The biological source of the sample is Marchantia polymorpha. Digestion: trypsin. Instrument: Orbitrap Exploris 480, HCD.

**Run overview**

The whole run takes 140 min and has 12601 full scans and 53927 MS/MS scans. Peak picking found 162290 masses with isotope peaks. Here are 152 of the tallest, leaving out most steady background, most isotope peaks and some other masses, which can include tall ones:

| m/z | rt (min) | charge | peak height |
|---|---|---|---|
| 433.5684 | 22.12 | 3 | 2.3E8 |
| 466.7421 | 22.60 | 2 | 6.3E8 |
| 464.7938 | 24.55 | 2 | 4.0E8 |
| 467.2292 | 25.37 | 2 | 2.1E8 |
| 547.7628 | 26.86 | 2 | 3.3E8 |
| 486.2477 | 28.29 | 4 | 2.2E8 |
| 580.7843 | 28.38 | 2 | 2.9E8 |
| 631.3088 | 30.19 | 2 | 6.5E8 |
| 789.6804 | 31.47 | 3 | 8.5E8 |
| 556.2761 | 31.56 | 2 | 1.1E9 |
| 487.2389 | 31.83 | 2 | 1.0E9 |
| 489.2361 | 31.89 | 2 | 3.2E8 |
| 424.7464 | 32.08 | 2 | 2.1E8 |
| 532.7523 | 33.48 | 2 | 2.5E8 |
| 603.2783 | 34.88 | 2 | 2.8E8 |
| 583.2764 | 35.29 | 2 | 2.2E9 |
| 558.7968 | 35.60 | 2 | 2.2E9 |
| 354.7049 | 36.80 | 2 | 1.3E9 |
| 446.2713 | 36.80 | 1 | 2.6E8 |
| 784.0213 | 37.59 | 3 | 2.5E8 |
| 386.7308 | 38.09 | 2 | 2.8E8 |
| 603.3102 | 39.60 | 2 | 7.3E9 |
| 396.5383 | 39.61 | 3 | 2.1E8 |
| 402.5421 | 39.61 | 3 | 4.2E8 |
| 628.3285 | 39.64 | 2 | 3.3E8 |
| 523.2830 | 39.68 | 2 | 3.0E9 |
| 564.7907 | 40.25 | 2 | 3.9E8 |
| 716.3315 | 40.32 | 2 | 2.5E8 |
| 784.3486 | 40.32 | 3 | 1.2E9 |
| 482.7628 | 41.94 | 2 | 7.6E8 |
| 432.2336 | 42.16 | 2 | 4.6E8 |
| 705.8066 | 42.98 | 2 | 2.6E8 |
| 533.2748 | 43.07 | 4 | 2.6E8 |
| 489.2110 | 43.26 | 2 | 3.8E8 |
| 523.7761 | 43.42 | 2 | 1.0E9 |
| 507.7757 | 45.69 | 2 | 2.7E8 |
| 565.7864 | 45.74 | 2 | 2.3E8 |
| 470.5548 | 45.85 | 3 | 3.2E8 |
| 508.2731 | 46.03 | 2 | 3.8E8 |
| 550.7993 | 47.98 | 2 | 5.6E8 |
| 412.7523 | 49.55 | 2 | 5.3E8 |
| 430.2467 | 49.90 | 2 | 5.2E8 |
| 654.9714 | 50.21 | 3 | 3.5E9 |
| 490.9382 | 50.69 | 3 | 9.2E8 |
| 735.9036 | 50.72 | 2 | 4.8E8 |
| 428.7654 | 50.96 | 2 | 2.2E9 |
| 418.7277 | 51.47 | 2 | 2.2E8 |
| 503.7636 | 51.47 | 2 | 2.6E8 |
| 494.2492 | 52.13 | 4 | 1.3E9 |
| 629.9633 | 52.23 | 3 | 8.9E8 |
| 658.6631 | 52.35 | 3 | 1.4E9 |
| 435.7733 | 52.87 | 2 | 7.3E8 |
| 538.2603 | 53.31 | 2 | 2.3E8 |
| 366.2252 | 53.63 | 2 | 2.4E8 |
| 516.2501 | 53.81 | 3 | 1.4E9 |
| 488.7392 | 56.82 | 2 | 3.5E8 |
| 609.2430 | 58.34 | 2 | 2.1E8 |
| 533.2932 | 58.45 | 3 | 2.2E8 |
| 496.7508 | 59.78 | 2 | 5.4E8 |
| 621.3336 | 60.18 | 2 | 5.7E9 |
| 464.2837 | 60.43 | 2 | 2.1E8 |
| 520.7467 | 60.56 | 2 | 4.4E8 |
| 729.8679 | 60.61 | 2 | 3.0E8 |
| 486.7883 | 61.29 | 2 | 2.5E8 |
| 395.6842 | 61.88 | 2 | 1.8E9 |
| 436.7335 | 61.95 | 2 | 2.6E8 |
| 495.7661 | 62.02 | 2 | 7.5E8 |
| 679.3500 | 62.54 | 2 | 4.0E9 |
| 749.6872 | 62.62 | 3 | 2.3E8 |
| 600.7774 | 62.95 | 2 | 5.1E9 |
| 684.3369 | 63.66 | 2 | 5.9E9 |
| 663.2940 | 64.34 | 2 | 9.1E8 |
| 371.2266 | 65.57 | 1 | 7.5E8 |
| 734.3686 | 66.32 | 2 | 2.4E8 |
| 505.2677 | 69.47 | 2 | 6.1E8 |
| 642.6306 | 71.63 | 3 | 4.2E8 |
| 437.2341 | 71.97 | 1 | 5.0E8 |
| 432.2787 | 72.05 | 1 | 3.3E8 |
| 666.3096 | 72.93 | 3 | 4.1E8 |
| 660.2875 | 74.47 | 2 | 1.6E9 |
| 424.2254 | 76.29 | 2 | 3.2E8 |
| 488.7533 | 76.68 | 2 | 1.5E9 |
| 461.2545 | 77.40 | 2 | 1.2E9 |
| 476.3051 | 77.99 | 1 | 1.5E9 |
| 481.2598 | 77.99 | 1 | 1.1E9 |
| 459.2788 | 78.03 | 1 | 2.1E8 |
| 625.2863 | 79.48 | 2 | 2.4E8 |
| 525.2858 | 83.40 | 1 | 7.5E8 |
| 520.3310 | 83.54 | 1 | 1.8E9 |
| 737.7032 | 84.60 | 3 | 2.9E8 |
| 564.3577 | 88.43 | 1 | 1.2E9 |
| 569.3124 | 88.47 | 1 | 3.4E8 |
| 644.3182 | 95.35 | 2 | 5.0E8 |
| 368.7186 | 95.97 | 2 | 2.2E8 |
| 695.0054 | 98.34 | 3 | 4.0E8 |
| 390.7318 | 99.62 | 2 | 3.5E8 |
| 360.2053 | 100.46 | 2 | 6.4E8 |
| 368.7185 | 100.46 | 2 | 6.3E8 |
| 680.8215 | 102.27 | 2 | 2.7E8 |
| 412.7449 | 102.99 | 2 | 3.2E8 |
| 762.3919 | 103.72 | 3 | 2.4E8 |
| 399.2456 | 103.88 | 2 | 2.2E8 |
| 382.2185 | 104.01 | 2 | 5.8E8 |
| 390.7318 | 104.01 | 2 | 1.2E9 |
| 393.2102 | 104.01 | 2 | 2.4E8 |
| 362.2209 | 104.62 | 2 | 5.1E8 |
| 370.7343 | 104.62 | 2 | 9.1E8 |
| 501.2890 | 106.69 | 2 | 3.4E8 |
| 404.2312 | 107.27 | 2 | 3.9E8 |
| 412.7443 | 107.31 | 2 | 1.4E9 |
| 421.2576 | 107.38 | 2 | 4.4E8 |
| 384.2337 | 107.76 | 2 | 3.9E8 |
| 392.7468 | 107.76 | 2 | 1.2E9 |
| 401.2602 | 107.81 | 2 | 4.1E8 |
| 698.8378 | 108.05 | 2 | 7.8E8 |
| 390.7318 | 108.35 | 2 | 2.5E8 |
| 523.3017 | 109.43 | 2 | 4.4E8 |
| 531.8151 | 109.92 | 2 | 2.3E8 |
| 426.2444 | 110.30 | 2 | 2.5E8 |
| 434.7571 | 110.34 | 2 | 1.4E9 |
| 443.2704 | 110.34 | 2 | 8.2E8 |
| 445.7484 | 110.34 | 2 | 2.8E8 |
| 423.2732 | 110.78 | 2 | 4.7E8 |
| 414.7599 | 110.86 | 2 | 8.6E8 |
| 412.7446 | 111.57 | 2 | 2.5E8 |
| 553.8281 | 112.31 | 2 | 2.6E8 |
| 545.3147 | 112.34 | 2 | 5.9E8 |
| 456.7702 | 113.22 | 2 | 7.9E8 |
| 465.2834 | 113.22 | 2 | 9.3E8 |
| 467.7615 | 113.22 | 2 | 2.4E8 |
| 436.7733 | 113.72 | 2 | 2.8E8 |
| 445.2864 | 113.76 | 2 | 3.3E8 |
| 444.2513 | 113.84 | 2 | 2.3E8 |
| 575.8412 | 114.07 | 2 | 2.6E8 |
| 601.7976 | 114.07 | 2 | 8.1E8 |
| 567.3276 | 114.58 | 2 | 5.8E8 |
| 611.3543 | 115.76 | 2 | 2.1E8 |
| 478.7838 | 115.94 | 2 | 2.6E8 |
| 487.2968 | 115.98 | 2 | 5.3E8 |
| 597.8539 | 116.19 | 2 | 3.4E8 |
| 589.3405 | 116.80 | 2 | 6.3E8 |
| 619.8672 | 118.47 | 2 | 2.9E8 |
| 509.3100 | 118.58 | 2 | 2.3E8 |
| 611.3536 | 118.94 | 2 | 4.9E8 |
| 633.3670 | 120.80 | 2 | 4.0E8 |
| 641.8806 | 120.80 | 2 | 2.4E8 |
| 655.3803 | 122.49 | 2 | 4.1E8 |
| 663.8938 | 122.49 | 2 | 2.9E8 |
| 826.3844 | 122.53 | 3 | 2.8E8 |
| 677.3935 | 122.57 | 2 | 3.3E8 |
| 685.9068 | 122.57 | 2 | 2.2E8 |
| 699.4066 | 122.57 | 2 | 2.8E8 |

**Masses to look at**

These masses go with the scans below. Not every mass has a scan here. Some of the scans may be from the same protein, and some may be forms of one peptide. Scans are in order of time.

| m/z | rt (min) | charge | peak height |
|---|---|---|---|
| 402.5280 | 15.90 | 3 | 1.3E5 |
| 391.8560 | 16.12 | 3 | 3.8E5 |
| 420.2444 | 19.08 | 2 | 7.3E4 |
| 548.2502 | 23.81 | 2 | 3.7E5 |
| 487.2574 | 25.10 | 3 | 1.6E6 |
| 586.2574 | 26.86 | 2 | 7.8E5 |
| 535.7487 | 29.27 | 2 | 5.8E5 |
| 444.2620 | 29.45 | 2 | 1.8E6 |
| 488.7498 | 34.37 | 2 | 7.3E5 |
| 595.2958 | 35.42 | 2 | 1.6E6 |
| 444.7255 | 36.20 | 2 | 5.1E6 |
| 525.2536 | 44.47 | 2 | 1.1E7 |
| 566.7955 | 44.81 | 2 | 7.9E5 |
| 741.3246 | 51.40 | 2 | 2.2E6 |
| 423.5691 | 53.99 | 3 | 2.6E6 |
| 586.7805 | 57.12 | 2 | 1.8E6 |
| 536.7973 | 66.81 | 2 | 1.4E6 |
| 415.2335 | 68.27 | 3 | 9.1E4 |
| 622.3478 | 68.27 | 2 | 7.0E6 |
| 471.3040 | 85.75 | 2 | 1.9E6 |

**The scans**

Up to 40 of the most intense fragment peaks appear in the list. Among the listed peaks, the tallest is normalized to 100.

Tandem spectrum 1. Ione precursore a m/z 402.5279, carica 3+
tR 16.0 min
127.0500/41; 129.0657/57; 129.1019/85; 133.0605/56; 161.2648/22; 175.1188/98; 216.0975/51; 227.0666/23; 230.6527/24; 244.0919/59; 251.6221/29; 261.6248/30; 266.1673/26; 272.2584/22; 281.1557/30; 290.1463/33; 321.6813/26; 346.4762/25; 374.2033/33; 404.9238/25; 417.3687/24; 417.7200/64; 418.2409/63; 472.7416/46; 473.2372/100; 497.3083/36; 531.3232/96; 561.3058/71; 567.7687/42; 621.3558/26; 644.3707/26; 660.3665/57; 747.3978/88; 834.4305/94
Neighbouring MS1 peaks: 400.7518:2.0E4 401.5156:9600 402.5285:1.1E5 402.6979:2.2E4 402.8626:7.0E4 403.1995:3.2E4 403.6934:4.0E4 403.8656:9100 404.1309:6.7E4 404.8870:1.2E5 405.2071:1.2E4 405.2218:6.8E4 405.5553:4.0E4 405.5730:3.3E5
Labelled peaks: y(1) +R (175.1188), y(2) +D (290.1463), y(3) +K (418.2409), y(4) +I (531.3232), y(4)²⁺ (266.1673), y(5) +E (660.3665), y(6) +S (747.3978), y(6)²⁺ (374.2033), y(7) +S (834.4305), y(7)²⁺ (417.7200), y(10)²⁺ +GDQ (567.7687), b(2) +AG (129.0657), b(3) +D (244.0919), y(5)-H2O²⁺ (321.6813), y(8)-H2O²⁺ (472.7416), y(8)-NH3²⁺ (473.2372), a(3) (216.0975)
Proposed peptide: AGDQSSEIKDR (confidence 99%)
From: Beta-adaptin-like protein (AXG93_669s1180, A0A176WAC2)

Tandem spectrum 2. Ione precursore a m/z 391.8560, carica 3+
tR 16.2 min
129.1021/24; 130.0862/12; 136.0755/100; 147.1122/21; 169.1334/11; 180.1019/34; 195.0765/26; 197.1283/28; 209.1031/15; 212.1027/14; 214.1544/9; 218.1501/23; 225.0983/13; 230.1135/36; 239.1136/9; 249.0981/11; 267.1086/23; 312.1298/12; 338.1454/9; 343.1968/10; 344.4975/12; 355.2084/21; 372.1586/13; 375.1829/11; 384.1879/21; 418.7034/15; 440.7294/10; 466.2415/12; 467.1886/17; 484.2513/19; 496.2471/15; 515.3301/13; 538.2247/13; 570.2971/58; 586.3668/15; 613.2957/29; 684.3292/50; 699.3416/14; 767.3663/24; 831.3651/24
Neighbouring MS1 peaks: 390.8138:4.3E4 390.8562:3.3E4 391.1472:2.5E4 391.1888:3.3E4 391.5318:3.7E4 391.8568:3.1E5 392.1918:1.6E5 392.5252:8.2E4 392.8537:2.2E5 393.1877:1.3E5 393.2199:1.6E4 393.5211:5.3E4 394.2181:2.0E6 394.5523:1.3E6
Labelled peaks: y(1) +K (147.1122), y(2) +A (218.1501), y(3) +H (355.2084), y(4) +E (484.2513), y(5) +E (613.2957), y(6) +A (684.3292), y(7) +M(+15.99) (831.3651), b(2) +TQ (230.1135), b(3) +I (343.1968), y(1)-H2O (129.1021), y(1)-NH3 (130.0862), y(4)-H2O (466.2415), y(7)-CH4SO (767.3663), b(2)-H2O (212.1027), internal EHA (338.1454), internal AEEH (467.1886)
Proposed peptide: TQIM(+15.99)AEEHAK (confidence 99%)
From: DNA-repair protein Xrcc1 N-terminal domain-containing protein (Mp_5g13240, A0AAF6BHW3)

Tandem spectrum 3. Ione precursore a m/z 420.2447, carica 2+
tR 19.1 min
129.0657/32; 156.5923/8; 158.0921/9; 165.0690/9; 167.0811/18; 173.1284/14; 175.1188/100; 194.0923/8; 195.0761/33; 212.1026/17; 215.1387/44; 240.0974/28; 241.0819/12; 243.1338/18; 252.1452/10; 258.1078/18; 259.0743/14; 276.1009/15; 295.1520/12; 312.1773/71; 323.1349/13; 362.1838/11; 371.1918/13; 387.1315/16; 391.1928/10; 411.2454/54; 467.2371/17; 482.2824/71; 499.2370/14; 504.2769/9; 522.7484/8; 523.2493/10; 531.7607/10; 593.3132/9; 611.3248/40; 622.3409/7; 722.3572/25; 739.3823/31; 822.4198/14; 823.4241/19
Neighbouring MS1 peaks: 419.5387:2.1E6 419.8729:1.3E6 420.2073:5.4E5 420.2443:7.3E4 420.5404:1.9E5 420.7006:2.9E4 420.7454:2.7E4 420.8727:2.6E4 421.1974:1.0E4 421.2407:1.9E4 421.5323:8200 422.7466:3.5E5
Labelled peaks: nothing assigned
Proposed peptide: no reliable match
A peptide near this m/z would explain some peaks: IEQM(+15.99)QEAVHR [z=3] - y(1) (175.1188), b(2) (243.1338), y(2) (312.1773), b(3) (371.1918), y(3) (411.2454), y(4) (482.2824), y(5) (611.3248), y(6) (739.3823)

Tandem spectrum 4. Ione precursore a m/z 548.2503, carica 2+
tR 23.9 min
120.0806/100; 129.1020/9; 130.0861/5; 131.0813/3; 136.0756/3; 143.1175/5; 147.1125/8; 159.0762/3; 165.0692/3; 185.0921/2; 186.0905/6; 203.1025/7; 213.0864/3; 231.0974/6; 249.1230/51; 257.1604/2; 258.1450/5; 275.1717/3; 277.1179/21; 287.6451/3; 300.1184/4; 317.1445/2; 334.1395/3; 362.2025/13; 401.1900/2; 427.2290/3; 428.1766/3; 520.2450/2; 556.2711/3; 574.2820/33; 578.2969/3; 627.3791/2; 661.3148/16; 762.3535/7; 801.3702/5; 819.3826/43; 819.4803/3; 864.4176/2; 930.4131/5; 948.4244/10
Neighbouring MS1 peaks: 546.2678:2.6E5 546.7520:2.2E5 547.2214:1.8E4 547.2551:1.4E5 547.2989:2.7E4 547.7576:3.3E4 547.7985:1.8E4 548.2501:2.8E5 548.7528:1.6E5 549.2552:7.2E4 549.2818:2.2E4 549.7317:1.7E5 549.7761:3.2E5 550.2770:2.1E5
Labelled peaks: y(1) +K (147.1125), y(2) +Q (275.1717), y(3) +S (362.2025), y(5) +PD (574.2820), y(5)²⁺ (287.6451), y(6) +S (661.3148), y(8) +GT (819.3826), y(9) +E (948.4244), b(2) +FE (277.1179), b(3) +G (334.1395), y(1)-H2O (129.1020), y(1)-NH3 (130.0861), y(2)-H2O (257.1604), y(2)-NH3 (258.1450), y(5)-H2O (556.2711), y(8)-H2O (801.3702), y(8)-H2O²⁺ (401.1900), y(9)-H2O (930.4131), a(2) (249.1230), internal GT-CO (131.0813), internal GT (159.0762), internal SP (185.0921), internal PD (213.0864), internal SPD (300.1184), internal PDSQ (428.1766), imm. F (120.0806)
Proposed peptide: FEGTSPDSQK (confidence 99%)
From: DNA-repair protein Xrcc1 N-terminal domain-containing protein (Mp_5g13240, A0AAF6BHW3)

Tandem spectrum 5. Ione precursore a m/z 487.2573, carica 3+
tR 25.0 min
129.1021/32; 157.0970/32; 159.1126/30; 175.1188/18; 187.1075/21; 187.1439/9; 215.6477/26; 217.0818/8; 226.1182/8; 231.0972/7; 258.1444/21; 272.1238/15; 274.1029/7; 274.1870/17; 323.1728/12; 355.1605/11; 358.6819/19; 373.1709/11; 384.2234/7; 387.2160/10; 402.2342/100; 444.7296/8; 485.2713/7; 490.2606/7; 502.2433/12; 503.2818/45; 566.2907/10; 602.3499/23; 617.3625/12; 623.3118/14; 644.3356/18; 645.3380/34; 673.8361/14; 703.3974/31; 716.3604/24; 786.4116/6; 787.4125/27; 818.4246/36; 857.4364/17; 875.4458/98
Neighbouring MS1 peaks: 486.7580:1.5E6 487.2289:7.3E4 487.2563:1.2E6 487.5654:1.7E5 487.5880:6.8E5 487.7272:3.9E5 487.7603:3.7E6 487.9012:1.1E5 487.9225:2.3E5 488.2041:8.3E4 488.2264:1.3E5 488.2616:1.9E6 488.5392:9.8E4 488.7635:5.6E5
Labelled peaks: y(1) +R (175.1188), y(3)²⁺ +VR (215.6477), y(6)²⁺ +VED (387.2160), y(7)²⁺ +D (444.7296), y(8)²⁺ +D (502.2433), y(9)²⁺ +K (566.2907), y(10)²⁺ +N (623.3118), y(11)²⁺ +T (673.8361), a(2) (187.1439)
Proposed peptide: LTNKDDVEDVRR (confidence 90%)
From: non-specific serine/threonine protein kinase (AXG93_4530s1170, A0A176VW93)

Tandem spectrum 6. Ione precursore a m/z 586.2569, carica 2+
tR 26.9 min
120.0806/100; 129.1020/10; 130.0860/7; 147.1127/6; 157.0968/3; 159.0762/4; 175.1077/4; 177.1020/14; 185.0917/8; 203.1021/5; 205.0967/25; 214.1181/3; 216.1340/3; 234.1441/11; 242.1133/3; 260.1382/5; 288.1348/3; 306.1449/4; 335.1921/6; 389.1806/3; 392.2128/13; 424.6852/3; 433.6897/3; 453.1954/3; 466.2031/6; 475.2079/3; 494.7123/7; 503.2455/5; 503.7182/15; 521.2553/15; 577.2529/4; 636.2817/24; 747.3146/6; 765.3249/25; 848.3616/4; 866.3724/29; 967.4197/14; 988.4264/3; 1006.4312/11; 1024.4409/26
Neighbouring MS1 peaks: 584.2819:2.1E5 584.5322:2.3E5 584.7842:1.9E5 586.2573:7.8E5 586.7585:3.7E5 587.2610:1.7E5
Labelled peaks: y(1) +K (147.1127), y(2) +S (234.1441), y(3) +T (335.1921), y(4) +G (392.2128), y(5) +E (521.2553), y(6) +D (636.2817), y(7) +E (765.3249), y(8) +T (866.3724), y(8)²⁺ (433.6897), y(9) +T (967.4197), y(10) +G (1024.4409), b(2) +FG (205.0967), b(3) +T (306.1449), y(1)-H2O (129.1020), y(1)-NH3 (130.0860), y(2)-H2O (216.1340), y(5)-H2O (503.2455), y(7)-H2O (747.3146), y(8)-H2O (848.3616), y(8)-H2O²⁺ (424.6852), y(9)-H2O²⁺ (475.2079), y(10)-H2O (1006.4312), y(10)-H2O²⁺ (503.7182), b(3)-H2O (288.1348), b(4)-H2O (389.1806), a(2) (177.1020), precursor-H2O²⁺ (577.2529), internal GT (159.0762), internal TT-CO (175.1077), internal TT-H2O (185.0917), internal TT (203.1021), imm. F (120.0806)
Proposed peptide: FGTTEDEGTSK (confidence 99%)
From: DNA-repair protein Xrcc1 N-terminal domain-containing protein (Mp_5g13240, A0AAF6BHW3)

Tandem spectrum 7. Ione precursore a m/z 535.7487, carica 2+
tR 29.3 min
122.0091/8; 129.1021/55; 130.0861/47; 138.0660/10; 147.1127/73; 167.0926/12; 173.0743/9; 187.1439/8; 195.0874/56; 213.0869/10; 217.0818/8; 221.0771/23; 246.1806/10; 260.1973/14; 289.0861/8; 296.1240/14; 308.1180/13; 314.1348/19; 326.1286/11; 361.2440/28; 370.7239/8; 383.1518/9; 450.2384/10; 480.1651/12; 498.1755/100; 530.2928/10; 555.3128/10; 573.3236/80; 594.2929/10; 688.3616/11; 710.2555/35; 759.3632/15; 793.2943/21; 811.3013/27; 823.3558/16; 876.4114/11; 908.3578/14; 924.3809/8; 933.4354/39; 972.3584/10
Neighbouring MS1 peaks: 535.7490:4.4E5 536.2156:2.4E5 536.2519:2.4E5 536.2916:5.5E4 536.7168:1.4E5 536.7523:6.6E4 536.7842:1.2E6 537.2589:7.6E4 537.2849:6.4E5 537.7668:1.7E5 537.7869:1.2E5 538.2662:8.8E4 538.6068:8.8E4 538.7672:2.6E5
Labelled peaks: y(1) +K (147.1127), y(2) +L (260.1973), y(3) +T (361.2440), y(5) +PD (573.3236), y(8) +MGD (876.4114), y(9) +G (933.4354), b(2) +HG (195.0874), b(3) +M (326.1286), b(4) +G (383.1518), b(5) +D (498.1755), b(7) +PD (710.2555), b(8) +T (811.3013), b(9) +L (924.3809), y(1)-H2O (129.1021), y(1)-NH3 (130.0861), y(5)-H2O (555.3128), b(3)-H2O (308.1180), b(5)-H2O (480.1651), b(8)-H2O (793.2943), a(2) (167.0926), internal DP (213.0869), internal DT (217.0818), internal PDT-H2O (296.1240), internal PDT (314.1348)
Proposed peptide: HGMGDPDTLK (confidence 99%)
From: non-specific serine/threonine protein kinase (AXG93_4530s1170, A0A176VW93)

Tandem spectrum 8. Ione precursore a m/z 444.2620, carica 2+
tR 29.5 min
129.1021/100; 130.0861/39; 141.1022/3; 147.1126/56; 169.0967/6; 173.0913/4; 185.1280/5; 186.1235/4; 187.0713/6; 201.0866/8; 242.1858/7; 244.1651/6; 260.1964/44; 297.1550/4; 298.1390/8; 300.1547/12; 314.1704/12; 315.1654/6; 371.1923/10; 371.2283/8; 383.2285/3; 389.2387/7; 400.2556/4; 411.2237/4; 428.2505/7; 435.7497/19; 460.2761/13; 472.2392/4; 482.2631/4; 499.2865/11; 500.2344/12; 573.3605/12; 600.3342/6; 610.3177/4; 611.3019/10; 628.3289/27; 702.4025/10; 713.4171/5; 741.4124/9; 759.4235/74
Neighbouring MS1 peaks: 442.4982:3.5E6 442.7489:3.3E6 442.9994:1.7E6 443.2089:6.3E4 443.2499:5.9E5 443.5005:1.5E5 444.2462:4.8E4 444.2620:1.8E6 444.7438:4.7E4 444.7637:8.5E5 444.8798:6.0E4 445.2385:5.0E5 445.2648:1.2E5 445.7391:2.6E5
Labelled peaks: y(1) +K (147.1126), y(2) +L (260.1964), y(3) +E (389.2387), y(4) +A (460.2761), y(5) +L (573.3605), y(6) +E (702.4025), y(7) +G (759.4235), b(2) +KG (186.1235), b(3) +E (315.1654), b(4) +L (428.2505), b(5) +A (499.2865), b(6) +E (628.3289), b(7) +L (741.4124), y(1)-H2O (129.1021), y(1)-NH3 (130.0861), y(2)-H2O (242.1858), y(3)-H2O (371.2283), b(2)-NH3 (169.0967), b(3)-H2O (297.1550), b(3)-NH3 (298.1390), b(4)-NH3 (411.2237), b(5)-NH3 (482.2631), b(6)-H2O (610.3177), b(6)-NH3 (611.3019), a(4) (400.2556), a(6) (600.3342), a(7) (713.4171), precursor-NH3²⁺ (435.7497), internal AE-CO (173.0913), internal LA (185.1280), internal GE (187.0713), internal AE (201.0866), internal GEL (300.1547), internal ELA (314.1704), internal GELA (371.1923)
Proposed peptide: KGELAELK (confidence 99%)
From: Beta-adaptin-like protein (AXG93_669s1180, A0A176WAC2)

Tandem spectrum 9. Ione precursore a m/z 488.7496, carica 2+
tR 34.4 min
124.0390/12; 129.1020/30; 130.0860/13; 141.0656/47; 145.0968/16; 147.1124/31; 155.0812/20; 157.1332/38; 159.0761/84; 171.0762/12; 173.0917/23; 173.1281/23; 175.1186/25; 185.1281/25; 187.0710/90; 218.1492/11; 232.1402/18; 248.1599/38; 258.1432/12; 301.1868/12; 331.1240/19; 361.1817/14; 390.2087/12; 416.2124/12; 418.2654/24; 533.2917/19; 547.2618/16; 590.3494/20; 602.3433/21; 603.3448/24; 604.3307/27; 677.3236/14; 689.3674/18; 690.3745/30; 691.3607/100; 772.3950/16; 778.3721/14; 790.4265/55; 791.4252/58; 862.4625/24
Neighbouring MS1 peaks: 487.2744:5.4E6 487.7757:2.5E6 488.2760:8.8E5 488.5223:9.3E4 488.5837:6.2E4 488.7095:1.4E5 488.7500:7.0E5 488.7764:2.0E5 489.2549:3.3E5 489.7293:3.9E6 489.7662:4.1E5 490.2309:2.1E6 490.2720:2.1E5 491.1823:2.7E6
Labelled peaks: y(1) +K (147.1124), y(2) +T (248.1599), y(4) +GI (418.2654), y(5) +D (533.2917), y(6) +A (604.3307), y(7) +S (691.3607), y(8) +V (790.4265), b(2) +GE (187.0710), y(1)-H2O (129.1020), y(1)-NH3 (130.0860), a(2) (159.0761), a(3) (258.1432), internal SADG (331.1240)
Proposed peptide: GEVSADGITK (confidence 99%)
From: DNA-repair protein Xrcc1 N-terminal domain-containing protein (Mp_5g13240, A0AAF6BHW3)

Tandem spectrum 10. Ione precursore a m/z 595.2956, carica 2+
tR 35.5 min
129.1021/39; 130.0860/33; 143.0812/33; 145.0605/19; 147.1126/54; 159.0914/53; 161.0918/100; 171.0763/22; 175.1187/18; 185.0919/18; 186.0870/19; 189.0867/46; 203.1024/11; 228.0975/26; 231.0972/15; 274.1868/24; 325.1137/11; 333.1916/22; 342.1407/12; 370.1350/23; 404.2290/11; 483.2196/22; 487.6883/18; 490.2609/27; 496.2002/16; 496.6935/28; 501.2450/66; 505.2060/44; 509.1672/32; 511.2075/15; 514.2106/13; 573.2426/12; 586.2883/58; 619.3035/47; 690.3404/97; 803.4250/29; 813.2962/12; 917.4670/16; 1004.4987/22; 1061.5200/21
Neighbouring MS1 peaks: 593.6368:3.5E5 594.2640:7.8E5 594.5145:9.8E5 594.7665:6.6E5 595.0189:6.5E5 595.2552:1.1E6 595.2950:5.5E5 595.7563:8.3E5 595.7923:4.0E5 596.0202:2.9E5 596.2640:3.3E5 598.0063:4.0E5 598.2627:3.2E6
Labelled peaks: y(1) +R (175.1187), y(2) +V (274.1868), y(4) +SE (490.2609), y(5) +E (619.3035), y(6) +A (690.3404), y(7) +L (803.4250), y(8) +N (917.4670), y(9) +S (1004.4987), y(10) +G (1061.5200), b(2) +QG (186.0870), b(4)-NH3 (370.1350), b(5)-NH3 (483.2196), precursor-H2O²⁺ (586.2883)
Proposed peptide: QGSNLAESEVR (confidence 99%)
From: non-specific serine/threonine protein kinase (AXG93_4530s1170, A0A176VW93)

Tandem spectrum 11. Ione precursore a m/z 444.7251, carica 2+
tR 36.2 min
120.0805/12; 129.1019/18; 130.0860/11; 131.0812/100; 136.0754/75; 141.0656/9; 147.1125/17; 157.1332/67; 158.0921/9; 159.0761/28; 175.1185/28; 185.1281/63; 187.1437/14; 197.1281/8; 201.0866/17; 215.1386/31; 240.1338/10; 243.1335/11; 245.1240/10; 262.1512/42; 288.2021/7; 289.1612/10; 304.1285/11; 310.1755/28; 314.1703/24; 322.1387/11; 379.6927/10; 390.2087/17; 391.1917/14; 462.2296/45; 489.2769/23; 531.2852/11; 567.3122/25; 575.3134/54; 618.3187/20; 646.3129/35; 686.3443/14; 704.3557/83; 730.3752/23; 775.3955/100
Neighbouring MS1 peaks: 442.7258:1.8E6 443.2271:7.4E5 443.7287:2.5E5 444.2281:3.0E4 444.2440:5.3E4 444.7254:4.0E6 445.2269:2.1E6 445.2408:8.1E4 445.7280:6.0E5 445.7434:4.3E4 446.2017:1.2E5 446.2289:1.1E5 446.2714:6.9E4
Labelled peaks: y(1) +K (147.1125), y(2) +Y (310.1755), y(5) +GTV (567.3122), y(6) +Y (730.3752), b(2) +SA (159.0761), b(3) +Y (322.1387), y(1)-H2O (129.1019), y(1)-NH3 (130.0860), b(2)-H2O (141.0656), b(3)-H2O (304.1285), a(2) (131.0812), imm. Y (136.0754)
Proposed peptide: SAYGTVYK (confidence 95%)
From: Protein kinase domain-containing protein (Mp_7g09940, A0AAF6BXX8)
Probably co-isolated: IAELAESR [z=2] - y(1) (175.1185), b(2) (185.1281), y(2) (262.1512), b(3) (314.1703), y(3) (391.1917), y(4) (462.2296), y(5) (575.3134), y(6) (704.3557), y(7) (775.3955)

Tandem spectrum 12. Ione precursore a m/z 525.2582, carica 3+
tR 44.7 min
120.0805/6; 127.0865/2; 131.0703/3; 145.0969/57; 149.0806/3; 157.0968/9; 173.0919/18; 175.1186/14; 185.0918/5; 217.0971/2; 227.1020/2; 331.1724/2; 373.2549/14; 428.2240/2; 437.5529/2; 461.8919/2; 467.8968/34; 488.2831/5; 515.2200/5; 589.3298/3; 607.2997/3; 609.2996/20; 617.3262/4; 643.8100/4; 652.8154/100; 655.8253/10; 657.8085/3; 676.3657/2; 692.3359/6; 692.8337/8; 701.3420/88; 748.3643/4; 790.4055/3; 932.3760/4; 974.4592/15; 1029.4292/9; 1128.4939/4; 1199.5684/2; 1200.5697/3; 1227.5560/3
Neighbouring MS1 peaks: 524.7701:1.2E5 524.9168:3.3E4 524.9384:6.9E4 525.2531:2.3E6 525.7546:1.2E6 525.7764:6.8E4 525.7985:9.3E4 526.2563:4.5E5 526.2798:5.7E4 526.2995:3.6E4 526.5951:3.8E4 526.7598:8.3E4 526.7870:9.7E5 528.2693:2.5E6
Labelled peaks: y(1) +R (175.1186), y(3) +VV (373.2549), y(4) +D (488.2831), y(5) +E (617.3262), y(6) +M (748.3643), y(8) +PE (974.4592), y(10)²⁺ +SR (609.2996), y(11)²⁺ +S (652.8154), y(12)²⁺ +P (701.3420), y(12)³⁺ (467.8968), b(2) +TA (173.0919), y(10)-NH3 (1200.5697), y(11)-H2O²⁺ (643.8100), y(12)-H2O²⁺ (692.3359), y(12)-NH3²⁺ (692.8337), a(2) (145.0969), internal PS-CO (157.0968), internal PS (185.0918), internal PE (227.1020), internal SSR (331.1724), internal PSSR (428.2240)
Proposed peptide: TAPSSRPEMEDVVR (confidence 99%)
From: Protein kinase domain-containing protein (Mp_7g09940, A0AAF6BXX8)

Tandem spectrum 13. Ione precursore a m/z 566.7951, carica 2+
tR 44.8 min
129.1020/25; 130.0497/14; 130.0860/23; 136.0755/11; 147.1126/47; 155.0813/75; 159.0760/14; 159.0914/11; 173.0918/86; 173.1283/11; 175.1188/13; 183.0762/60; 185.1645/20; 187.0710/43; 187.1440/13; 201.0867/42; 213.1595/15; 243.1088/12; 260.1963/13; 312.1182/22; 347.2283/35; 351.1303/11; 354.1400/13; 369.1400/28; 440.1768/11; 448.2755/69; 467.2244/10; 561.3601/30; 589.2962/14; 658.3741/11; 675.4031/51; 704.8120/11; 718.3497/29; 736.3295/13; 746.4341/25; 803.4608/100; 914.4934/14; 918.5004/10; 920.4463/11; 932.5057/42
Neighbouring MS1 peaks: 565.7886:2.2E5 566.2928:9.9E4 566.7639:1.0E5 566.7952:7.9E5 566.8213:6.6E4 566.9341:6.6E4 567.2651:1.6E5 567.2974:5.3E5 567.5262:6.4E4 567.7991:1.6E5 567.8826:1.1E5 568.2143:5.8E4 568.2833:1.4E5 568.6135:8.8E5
Labelled peaks: y(1) +K (147.1126), y(2) +I (260.1963), y(3) +S (347.2283), y(4) +T (448.2755), y(5) +I (561.3601), y(6) +N (675.4031), y(7) +A (746.4341), y(8) +G (803.4608), y(9) +E (932.5057), b(2) +EA (201.0867), y(1)-H2O (129.1020), y(1)-NH3 (130.0860), y(6)-NH3 (658.3741), y(9)-H2O (914.4934), b(2)-H2O (183.0762), b(3)-H2O (312.1182), b(4)-H2O (369.1400), b(5)-H2O (440.1768), a(2) (173.0918), internal EG-CO (159.0760), internal EG (187.0710), internal GAN (243.1088)
Proposed peptide: EAEGANITSIK (confidence 99%)
From: HECT-type E3 ubiquitin transferase (AXG93_3911s1340, A0A176W4J0)

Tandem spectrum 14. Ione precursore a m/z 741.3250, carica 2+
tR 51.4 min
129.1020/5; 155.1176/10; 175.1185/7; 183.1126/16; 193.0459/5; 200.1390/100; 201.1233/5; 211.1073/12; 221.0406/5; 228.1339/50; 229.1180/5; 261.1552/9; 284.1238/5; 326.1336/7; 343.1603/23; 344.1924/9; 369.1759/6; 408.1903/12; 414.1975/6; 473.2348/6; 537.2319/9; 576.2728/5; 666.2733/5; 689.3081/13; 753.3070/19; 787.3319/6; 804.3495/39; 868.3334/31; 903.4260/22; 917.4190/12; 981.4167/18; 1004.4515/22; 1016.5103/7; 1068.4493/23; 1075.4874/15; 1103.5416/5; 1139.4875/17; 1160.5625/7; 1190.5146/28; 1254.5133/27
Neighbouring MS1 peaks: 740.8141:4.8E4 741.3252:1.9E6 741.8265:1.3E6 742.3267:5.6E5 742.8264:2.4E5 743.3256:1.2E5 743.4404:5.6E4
Labelled peaks: y(3) +GGK (261.1552), y(4) +M(+15.99) (408.1903), y(5) +E (537.2319), y(6) +E (666.2733), y(7) +S (753.3070), y(8) +D (868.3334), y(9) +L (981.4167), y(10) +S (1068.4493), y(11) +A (1139.4875), y(12) +D (1254.5133), b(2) +NL (228.1339), b(3) +D (343.1603), b(4) +A (414.1975), y(1)-H2O (129.1020), y(4)-CH4SO (344.1924), y(5)-CH4SO (473.2348), y(7)-CH4SO (689.3081), y(9)-CH4SO (917.4190), y(10)-CH4SO (1004.4515), y(11)-CH4SO (1075.4874), y(12)-CH4SO (1190.5146), b(2)-NH3 (211.1073), b(3)-NH3 (326.1336), a(2) (200.1390), internal SL-H2O (183.1126), internal SL (201.1233), internal LD (229.1180)
Proposed peptide: NLDASLDSEEM(+15.99)GGK (confidence 99%)
From: Protein kinase domain-containing protein (Mp_7g09940, A0AAF6BXX8)

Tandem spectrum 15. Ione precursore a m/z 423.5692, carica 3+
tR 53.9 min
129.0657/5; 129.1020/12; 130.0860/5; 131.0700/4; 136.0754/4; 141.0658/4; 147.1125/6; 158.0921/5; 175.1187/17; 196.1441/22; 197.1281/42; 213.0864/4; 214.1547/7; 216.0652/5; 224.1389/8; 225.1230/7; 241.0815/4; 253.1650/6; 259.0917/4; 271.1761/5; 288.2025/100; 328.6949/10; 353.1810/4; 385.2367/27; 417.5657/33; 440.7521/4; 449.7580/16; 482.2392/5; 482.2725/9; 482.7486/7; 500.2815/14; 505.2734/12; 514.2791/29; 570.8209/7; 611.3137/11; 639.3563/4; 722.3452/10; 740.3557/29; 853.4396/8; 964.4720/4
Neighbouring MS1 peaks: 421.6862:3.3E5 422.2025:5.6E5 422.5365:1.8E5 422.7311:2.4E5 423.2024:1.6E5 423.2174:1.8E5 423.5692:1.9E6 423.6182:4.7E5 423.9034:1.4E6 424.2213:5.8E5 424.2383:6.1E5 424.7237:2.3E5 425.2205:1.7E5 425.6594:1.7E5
Labelled peaks: y(1) +R (175.1187), y(2) +L (288.2025), y(4) +PD (500.2815), y(5)²⁺ +R (328.6949), y(6)²⁺ +I (385.2367), y(7)²⁺ +E (449.7580), y(8)²⁺ +E (514.2791), y(9)²⁺ +L (570.8209), y(1)-NH3 (158.0921), y(2)-NH3 (271.1761), y(4)-H2O (482.2725), y(5)-NH3 (639.3563), y(7)-H2O²⁺ (440.7521), y(8)-H2O²⁺ (505.2734), b(2)-H2O (224.1389), b(2)-NH3 (225.1230), b(3)-H2O (353.1810), b(8)-NH3 (964.4720), a(2) (214.1547), precursor-H2O³⁺ (417.5657), internal PD (213.0864), internal EE-H2O (241.0815), internal EE (259.0917)
Proposed peptide: QLEEIRPDLR (confidence 99%)
From: Protein kinase domain-containing protein (Mp_7g09940, A0AAF6BXX8)

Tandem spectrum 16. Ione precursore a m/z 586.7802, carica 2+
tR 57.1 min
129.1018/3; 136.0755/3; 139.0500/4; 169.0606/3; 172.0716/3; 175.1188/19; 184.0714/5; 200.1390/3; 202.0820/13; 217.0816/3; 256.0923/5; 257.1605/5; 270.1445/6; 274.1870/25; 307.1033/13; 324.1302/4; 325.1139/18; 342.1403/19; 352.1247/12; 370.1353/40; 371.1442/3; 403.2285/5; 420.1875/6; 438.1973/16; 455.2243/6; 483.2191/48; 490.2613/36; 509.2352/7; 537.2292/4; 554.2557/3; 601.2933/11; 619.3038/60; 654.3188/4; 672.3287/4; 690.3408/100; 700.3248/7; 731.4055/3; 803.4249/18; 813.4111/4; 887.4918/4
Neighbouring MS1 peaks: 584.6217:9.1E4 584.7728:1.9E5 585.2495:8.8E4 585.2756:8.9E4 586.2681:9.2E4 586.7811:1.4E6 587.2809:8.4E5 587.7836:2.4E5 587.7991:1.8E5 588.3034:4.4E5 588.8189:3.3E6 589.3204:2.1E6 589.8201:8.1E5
Against scan 10, this peptide measures about 17.03 Da lighter. The peaks in common include that scan's y(1), y(2), y(4), y(5), y(6) and y(7). Shifted by that mass: scan 10's b(2) to 169.0606.
Labelled peaks: y(1) +R (175.1188), y(2) +V (274.1870), y(3) +E (403.2285), y(4) +S (490.2613), y(5) +E (619.3038), y(6) +A (690.3408), y(7) +L (803.4249), b(2) +(-17.03)-QG (169.0606), b(3) +S (256.0923), b(4) +N (370.1353), b(5) +L (483.2191), b(6) +A (554.2557), y(2)-NH3 (257.1605), y(5)-H2O (601.2933), y(6)-H2O (672.3287), b(4)-H2O (352.1247), b(6)-NH3 (537.2292), a(4) (342.1403), a(5) (455.2243), internal SN-H2O (184.0714), internal SN (202.0820), internal ES (217.0816)
Proposed peptide: (-17.03)-QGSNLAESEVR (confidence 99%)
From: non-specific serine/threonine protein kinase (AXG93_4530s1170, A0A176VW93)

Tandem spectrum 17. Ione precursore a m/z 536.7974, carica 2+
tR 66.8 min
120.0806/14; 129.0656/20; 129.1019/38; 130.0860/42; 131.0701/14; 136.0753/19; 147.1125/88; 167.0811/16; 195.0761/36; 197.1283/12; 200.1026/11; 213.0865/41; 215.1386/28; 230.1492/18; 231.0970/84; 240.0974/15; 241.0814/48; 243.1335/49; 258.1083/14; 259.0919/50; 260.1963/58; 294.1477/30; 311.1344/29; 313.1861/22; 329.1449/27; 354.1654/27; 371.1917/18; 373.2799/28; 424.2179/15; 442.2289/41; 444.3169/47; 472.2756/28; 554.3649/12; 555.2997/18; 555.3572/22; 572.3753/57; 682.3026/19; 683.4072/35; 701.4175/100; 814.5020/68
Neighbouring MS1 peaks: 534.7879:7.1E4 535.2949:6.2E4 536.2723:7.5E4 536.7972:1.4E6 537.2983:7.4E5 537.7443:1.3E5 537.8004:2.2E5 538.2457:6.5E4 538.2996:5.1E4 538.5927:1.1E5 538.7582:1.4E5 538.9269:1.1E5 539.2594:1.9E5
Labelled peaks: y(1) +K (147.1125), y(2) +I (260.1963), y(3) +L (373.2799), y(4) +A (444.3169), y(5) +Q (572.3753), y(6) +E (701.4175), y(7) +L (814.5020), y(8)²⁺ +E (472.2756), b(2) +EE (259.0919), y(1)-H2O (129.1019), y(1)-NH3 (130.0860), y(6)-H2O (683.4072), b(2)-H2O (241.0814), b(3)-H2O (354.1654), b(6)-H2O (682.3026), a(2) (231.0970), internal QA (200.1026), internal EL-CO (215.1386), internal EQ-H2O (240.0974), internal EL (243.1335), internal EQ (258.1083), internal EQA-H2O (311.1344), internal QAL (313.1861), internal EQA (329.1449), internal LEQ (371.1917), internal LEQA (442.2289)
Proposed peptide: EELEQALIK (confidence 99%)
From: non-specific serine/threonine protein kinase (AXG93_4530s1170, A0A176VW93)

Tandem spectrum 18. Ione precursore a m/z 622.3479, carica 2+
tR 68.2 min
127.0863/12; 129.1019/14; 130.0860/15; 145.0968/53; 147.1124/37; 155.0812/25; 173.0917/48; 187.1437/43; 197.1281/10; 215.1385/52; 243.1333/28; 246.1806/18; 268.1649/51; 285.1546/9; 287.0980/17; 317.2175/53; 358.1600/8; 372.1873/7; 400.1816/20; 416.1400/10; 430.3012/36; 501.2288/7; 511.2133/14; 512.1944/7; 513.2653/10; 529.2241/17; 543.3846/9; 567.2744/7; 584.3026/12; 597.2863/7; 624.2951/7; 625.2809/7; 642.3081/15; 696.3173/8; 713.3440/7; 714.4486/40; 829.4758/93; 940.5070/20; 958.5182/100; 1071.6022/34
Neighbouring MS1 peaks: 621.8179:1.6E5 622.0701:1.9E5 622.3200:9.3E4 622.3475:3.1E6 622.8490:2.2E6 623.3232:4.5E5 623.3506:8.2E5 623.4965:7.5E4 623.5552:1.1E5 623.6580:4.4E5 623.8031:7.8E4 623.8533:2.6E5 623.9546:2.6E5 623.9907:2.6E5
Labelled peaks: y(1) +K (147.1124), y(2) +V (246.1806), y(3) +A (317.2175), y(4) +I (430.3012), y(5) +I (543.3846), y(7) +GN (714.4486), y(8) +D (829.4758), y(9) +E (958.5182), y(10) +L (1071.6022), b(2) +AT (173.0917), y(1)-H2O (129.1019), y(1)-NH3 (130.0860), y(9)-H2O (940.5070), b(2)-H2O (155.0812), b(3)-H2O (268.1649), a(2) (145.0968), internal TL-CO (187.1437), internal TL-H2O (197.1281), internal TL (215.1385), internal LE (243.1333), internal GNI (285.1546), internal DGN (287.0980), internal LED (358.1600), internal DGNI (400.1816), internal EDGN (416.1400)
Proposed peptide: ATLEDGNIIAVK (confidence 99%)
From: Protein kinase domain-containing protein (Mp_7g09940, A0AAF6BXX8)

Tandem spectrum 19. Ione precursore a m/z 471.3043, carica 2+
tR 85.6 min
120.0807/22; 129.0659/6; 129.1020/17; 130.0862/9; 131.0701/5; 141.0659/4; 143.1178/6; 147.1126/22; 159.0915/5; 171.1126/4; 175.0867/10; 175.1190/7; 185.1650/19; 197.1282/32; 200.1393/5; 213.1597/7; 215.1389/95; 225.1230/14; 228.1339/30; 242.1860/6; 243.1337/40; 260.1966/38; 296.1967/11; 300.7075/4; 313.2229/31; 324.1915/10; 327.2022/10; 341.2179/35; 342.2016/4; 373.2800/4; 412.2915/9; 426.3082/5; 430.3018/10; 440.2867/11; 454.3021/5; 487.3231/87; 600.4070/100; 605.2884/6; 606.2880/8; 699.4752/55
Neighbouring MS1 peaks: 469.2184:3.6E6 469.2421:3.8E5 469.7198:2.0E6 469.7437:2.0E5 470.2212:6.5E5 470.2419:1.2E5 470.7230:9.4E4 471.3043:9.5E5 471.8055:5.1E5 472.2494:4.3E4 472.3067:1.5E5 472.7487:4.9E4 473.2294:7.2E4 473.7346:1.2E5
Labelled peaks: y(1) +K (147.1126), y(2) +I (260.1966), y(3) +I (373.2800), y(4) +G (430.3018), y(5) +G (487.3231), y(6) +L (600.4070), y(6)²⁺ (300.7075), y(7) +V (699.4752), b(2) +EL (243.1337), b(3) +V (342.2016), y(1)-H2O (129.1020), y(1)-NH3 (130.0862), y(2)-H2O (242.1860), y(4)-H2O (412.2915), b(2)-H2O (225.1230), b(3)-H2O (324.1915), a(2) (215.1389), internal LG-CO (143.1178), internal LG (171.1126), internal LV-CO (185.1650), internal LV (213.1597), internal LGG (228.1339), internal VLGG (327.2022), internal LGGI (341.2179)
Proposed peptide: ELVLGGIIK (confidence 99%)
From: Transmembrane protein (Mp_6g14800, A0AAF6BS42)

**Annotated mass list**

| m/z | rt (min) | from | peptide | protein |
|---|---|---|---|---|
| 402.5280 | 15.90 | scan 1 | AGDQSSEIKDR | Beta-adaptin-like protein (A0A176WAC2) |
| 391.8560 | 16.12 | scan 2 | TQIM(+15.99)AEEHAK | DNA-repair protein Xrcc1 N-terminal domain-containing protein (A0AAF6BHW3) |
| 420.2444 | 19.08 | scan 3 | unassigned | - |
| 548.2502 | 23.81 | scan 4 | FEGTSPDSQK | DNA-repair protein Xrcc1 N-terminal domain-containing protein (A0AAF6BHW3) |
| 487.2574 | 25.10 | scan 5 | LTNKDDVEDVRR | non-specific serine/threonine protein kinase (A0A176VW93) |
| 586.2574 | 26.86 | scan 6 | FGTTEDEGTSK | DNA-repair protein Xrcc1 N-terminal domain-containing protein (A0AAF6BHW3) |
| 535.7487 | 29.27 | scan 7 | HGMGDPDTLK | non-specific serine/threonine protein kinase (A0A176VW93) |
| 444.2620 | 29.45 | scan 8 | KGELAELK | Beta-adaptin-like protein (A0A176WAC2) |
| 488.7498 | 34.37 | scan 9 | GEVSADGITK | DNA-repair protein Xrcc1 N-terminal domain-containing protein (A0AAF6BHW3) |
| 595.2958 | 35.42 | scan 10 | QGSNLAESEVR | non-specific serine/threonine protein kinase (A0A176VW93) |
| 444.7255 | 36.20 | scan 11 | SAYGTVYK | Protein kinase domain-containing protein (A0AAF6BXX8) |
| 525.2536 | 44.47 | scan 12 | TAPSSRPEMEDVVR | Protein kinase domain-containing protein (A0AAF6BXX8) |
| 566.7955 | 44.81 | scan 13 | EAEGANITSIK | HECT-type E3 ubiquitin transferase (A0A176W4J0) |
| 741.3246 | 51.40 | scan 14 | NLDASLDSEEM(+15.99)GGK | Protein kinase domain-containing protein (A0AAF6BXX8) |
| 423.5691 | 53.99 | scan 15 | QLEEIRPDLR | Protein kinase domain-containing protein (A0AAF6BXX8) |
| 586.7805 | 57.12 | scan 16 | (-17.03)-QGSNLAESEVR | non-specific serine/threonine protein kinase (A0A176VW93) |
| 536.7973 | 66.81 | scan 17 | EELEQALIK | non-specific serine/threonine protein kinase (A0A176VW93) |
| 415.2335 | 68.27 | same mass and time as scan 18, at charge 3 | ATLEDGNIIAVK | Protein kinase domain-containing protein (A0AAF6BXX8) |
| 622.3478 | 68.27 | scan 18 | ATLEDGNIIAVK | Protein kinase domain-containing protein (A0AAF6BXX8) |
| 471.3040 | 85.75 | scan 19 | ELVLGGIIK | Transmembrane protein (A0AAF6BS42) |

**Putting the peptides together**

- Scans 1 and 8: 2 peptides of Beta-adaptin-like protein (AXG93_669s1180, A0A176WAC2). These scans cover residues 7-14 and 602-612 of its 884 residues.
- Scans 2, 4, 6 and 9: 4 peptides of DNA-repair protein Xrcc1 N-terminal domain-containing protein (Mp_5g13240, A0AAF6BHW3). These scans cover residues 676-696, 724-733 and 1982-1991 of its 2257 residues.
- Scans 5, 7, 10, 16 and 17: 4 peptides of non-specific serine/threonine protein kinase (AXG93_4530s1170, A0A176VW93). These scans cover residues 117-128, 414-424 and 477-495 of its 588 residues.
- Scans 11, 12, 14, 15 and 18: 5 peptides of Protein kinase domain-containing protein (Mp_7g09940, A0AAF6BXX8). These scans cover residues 537-550, 576-595 and 824-847 of its 862 residues.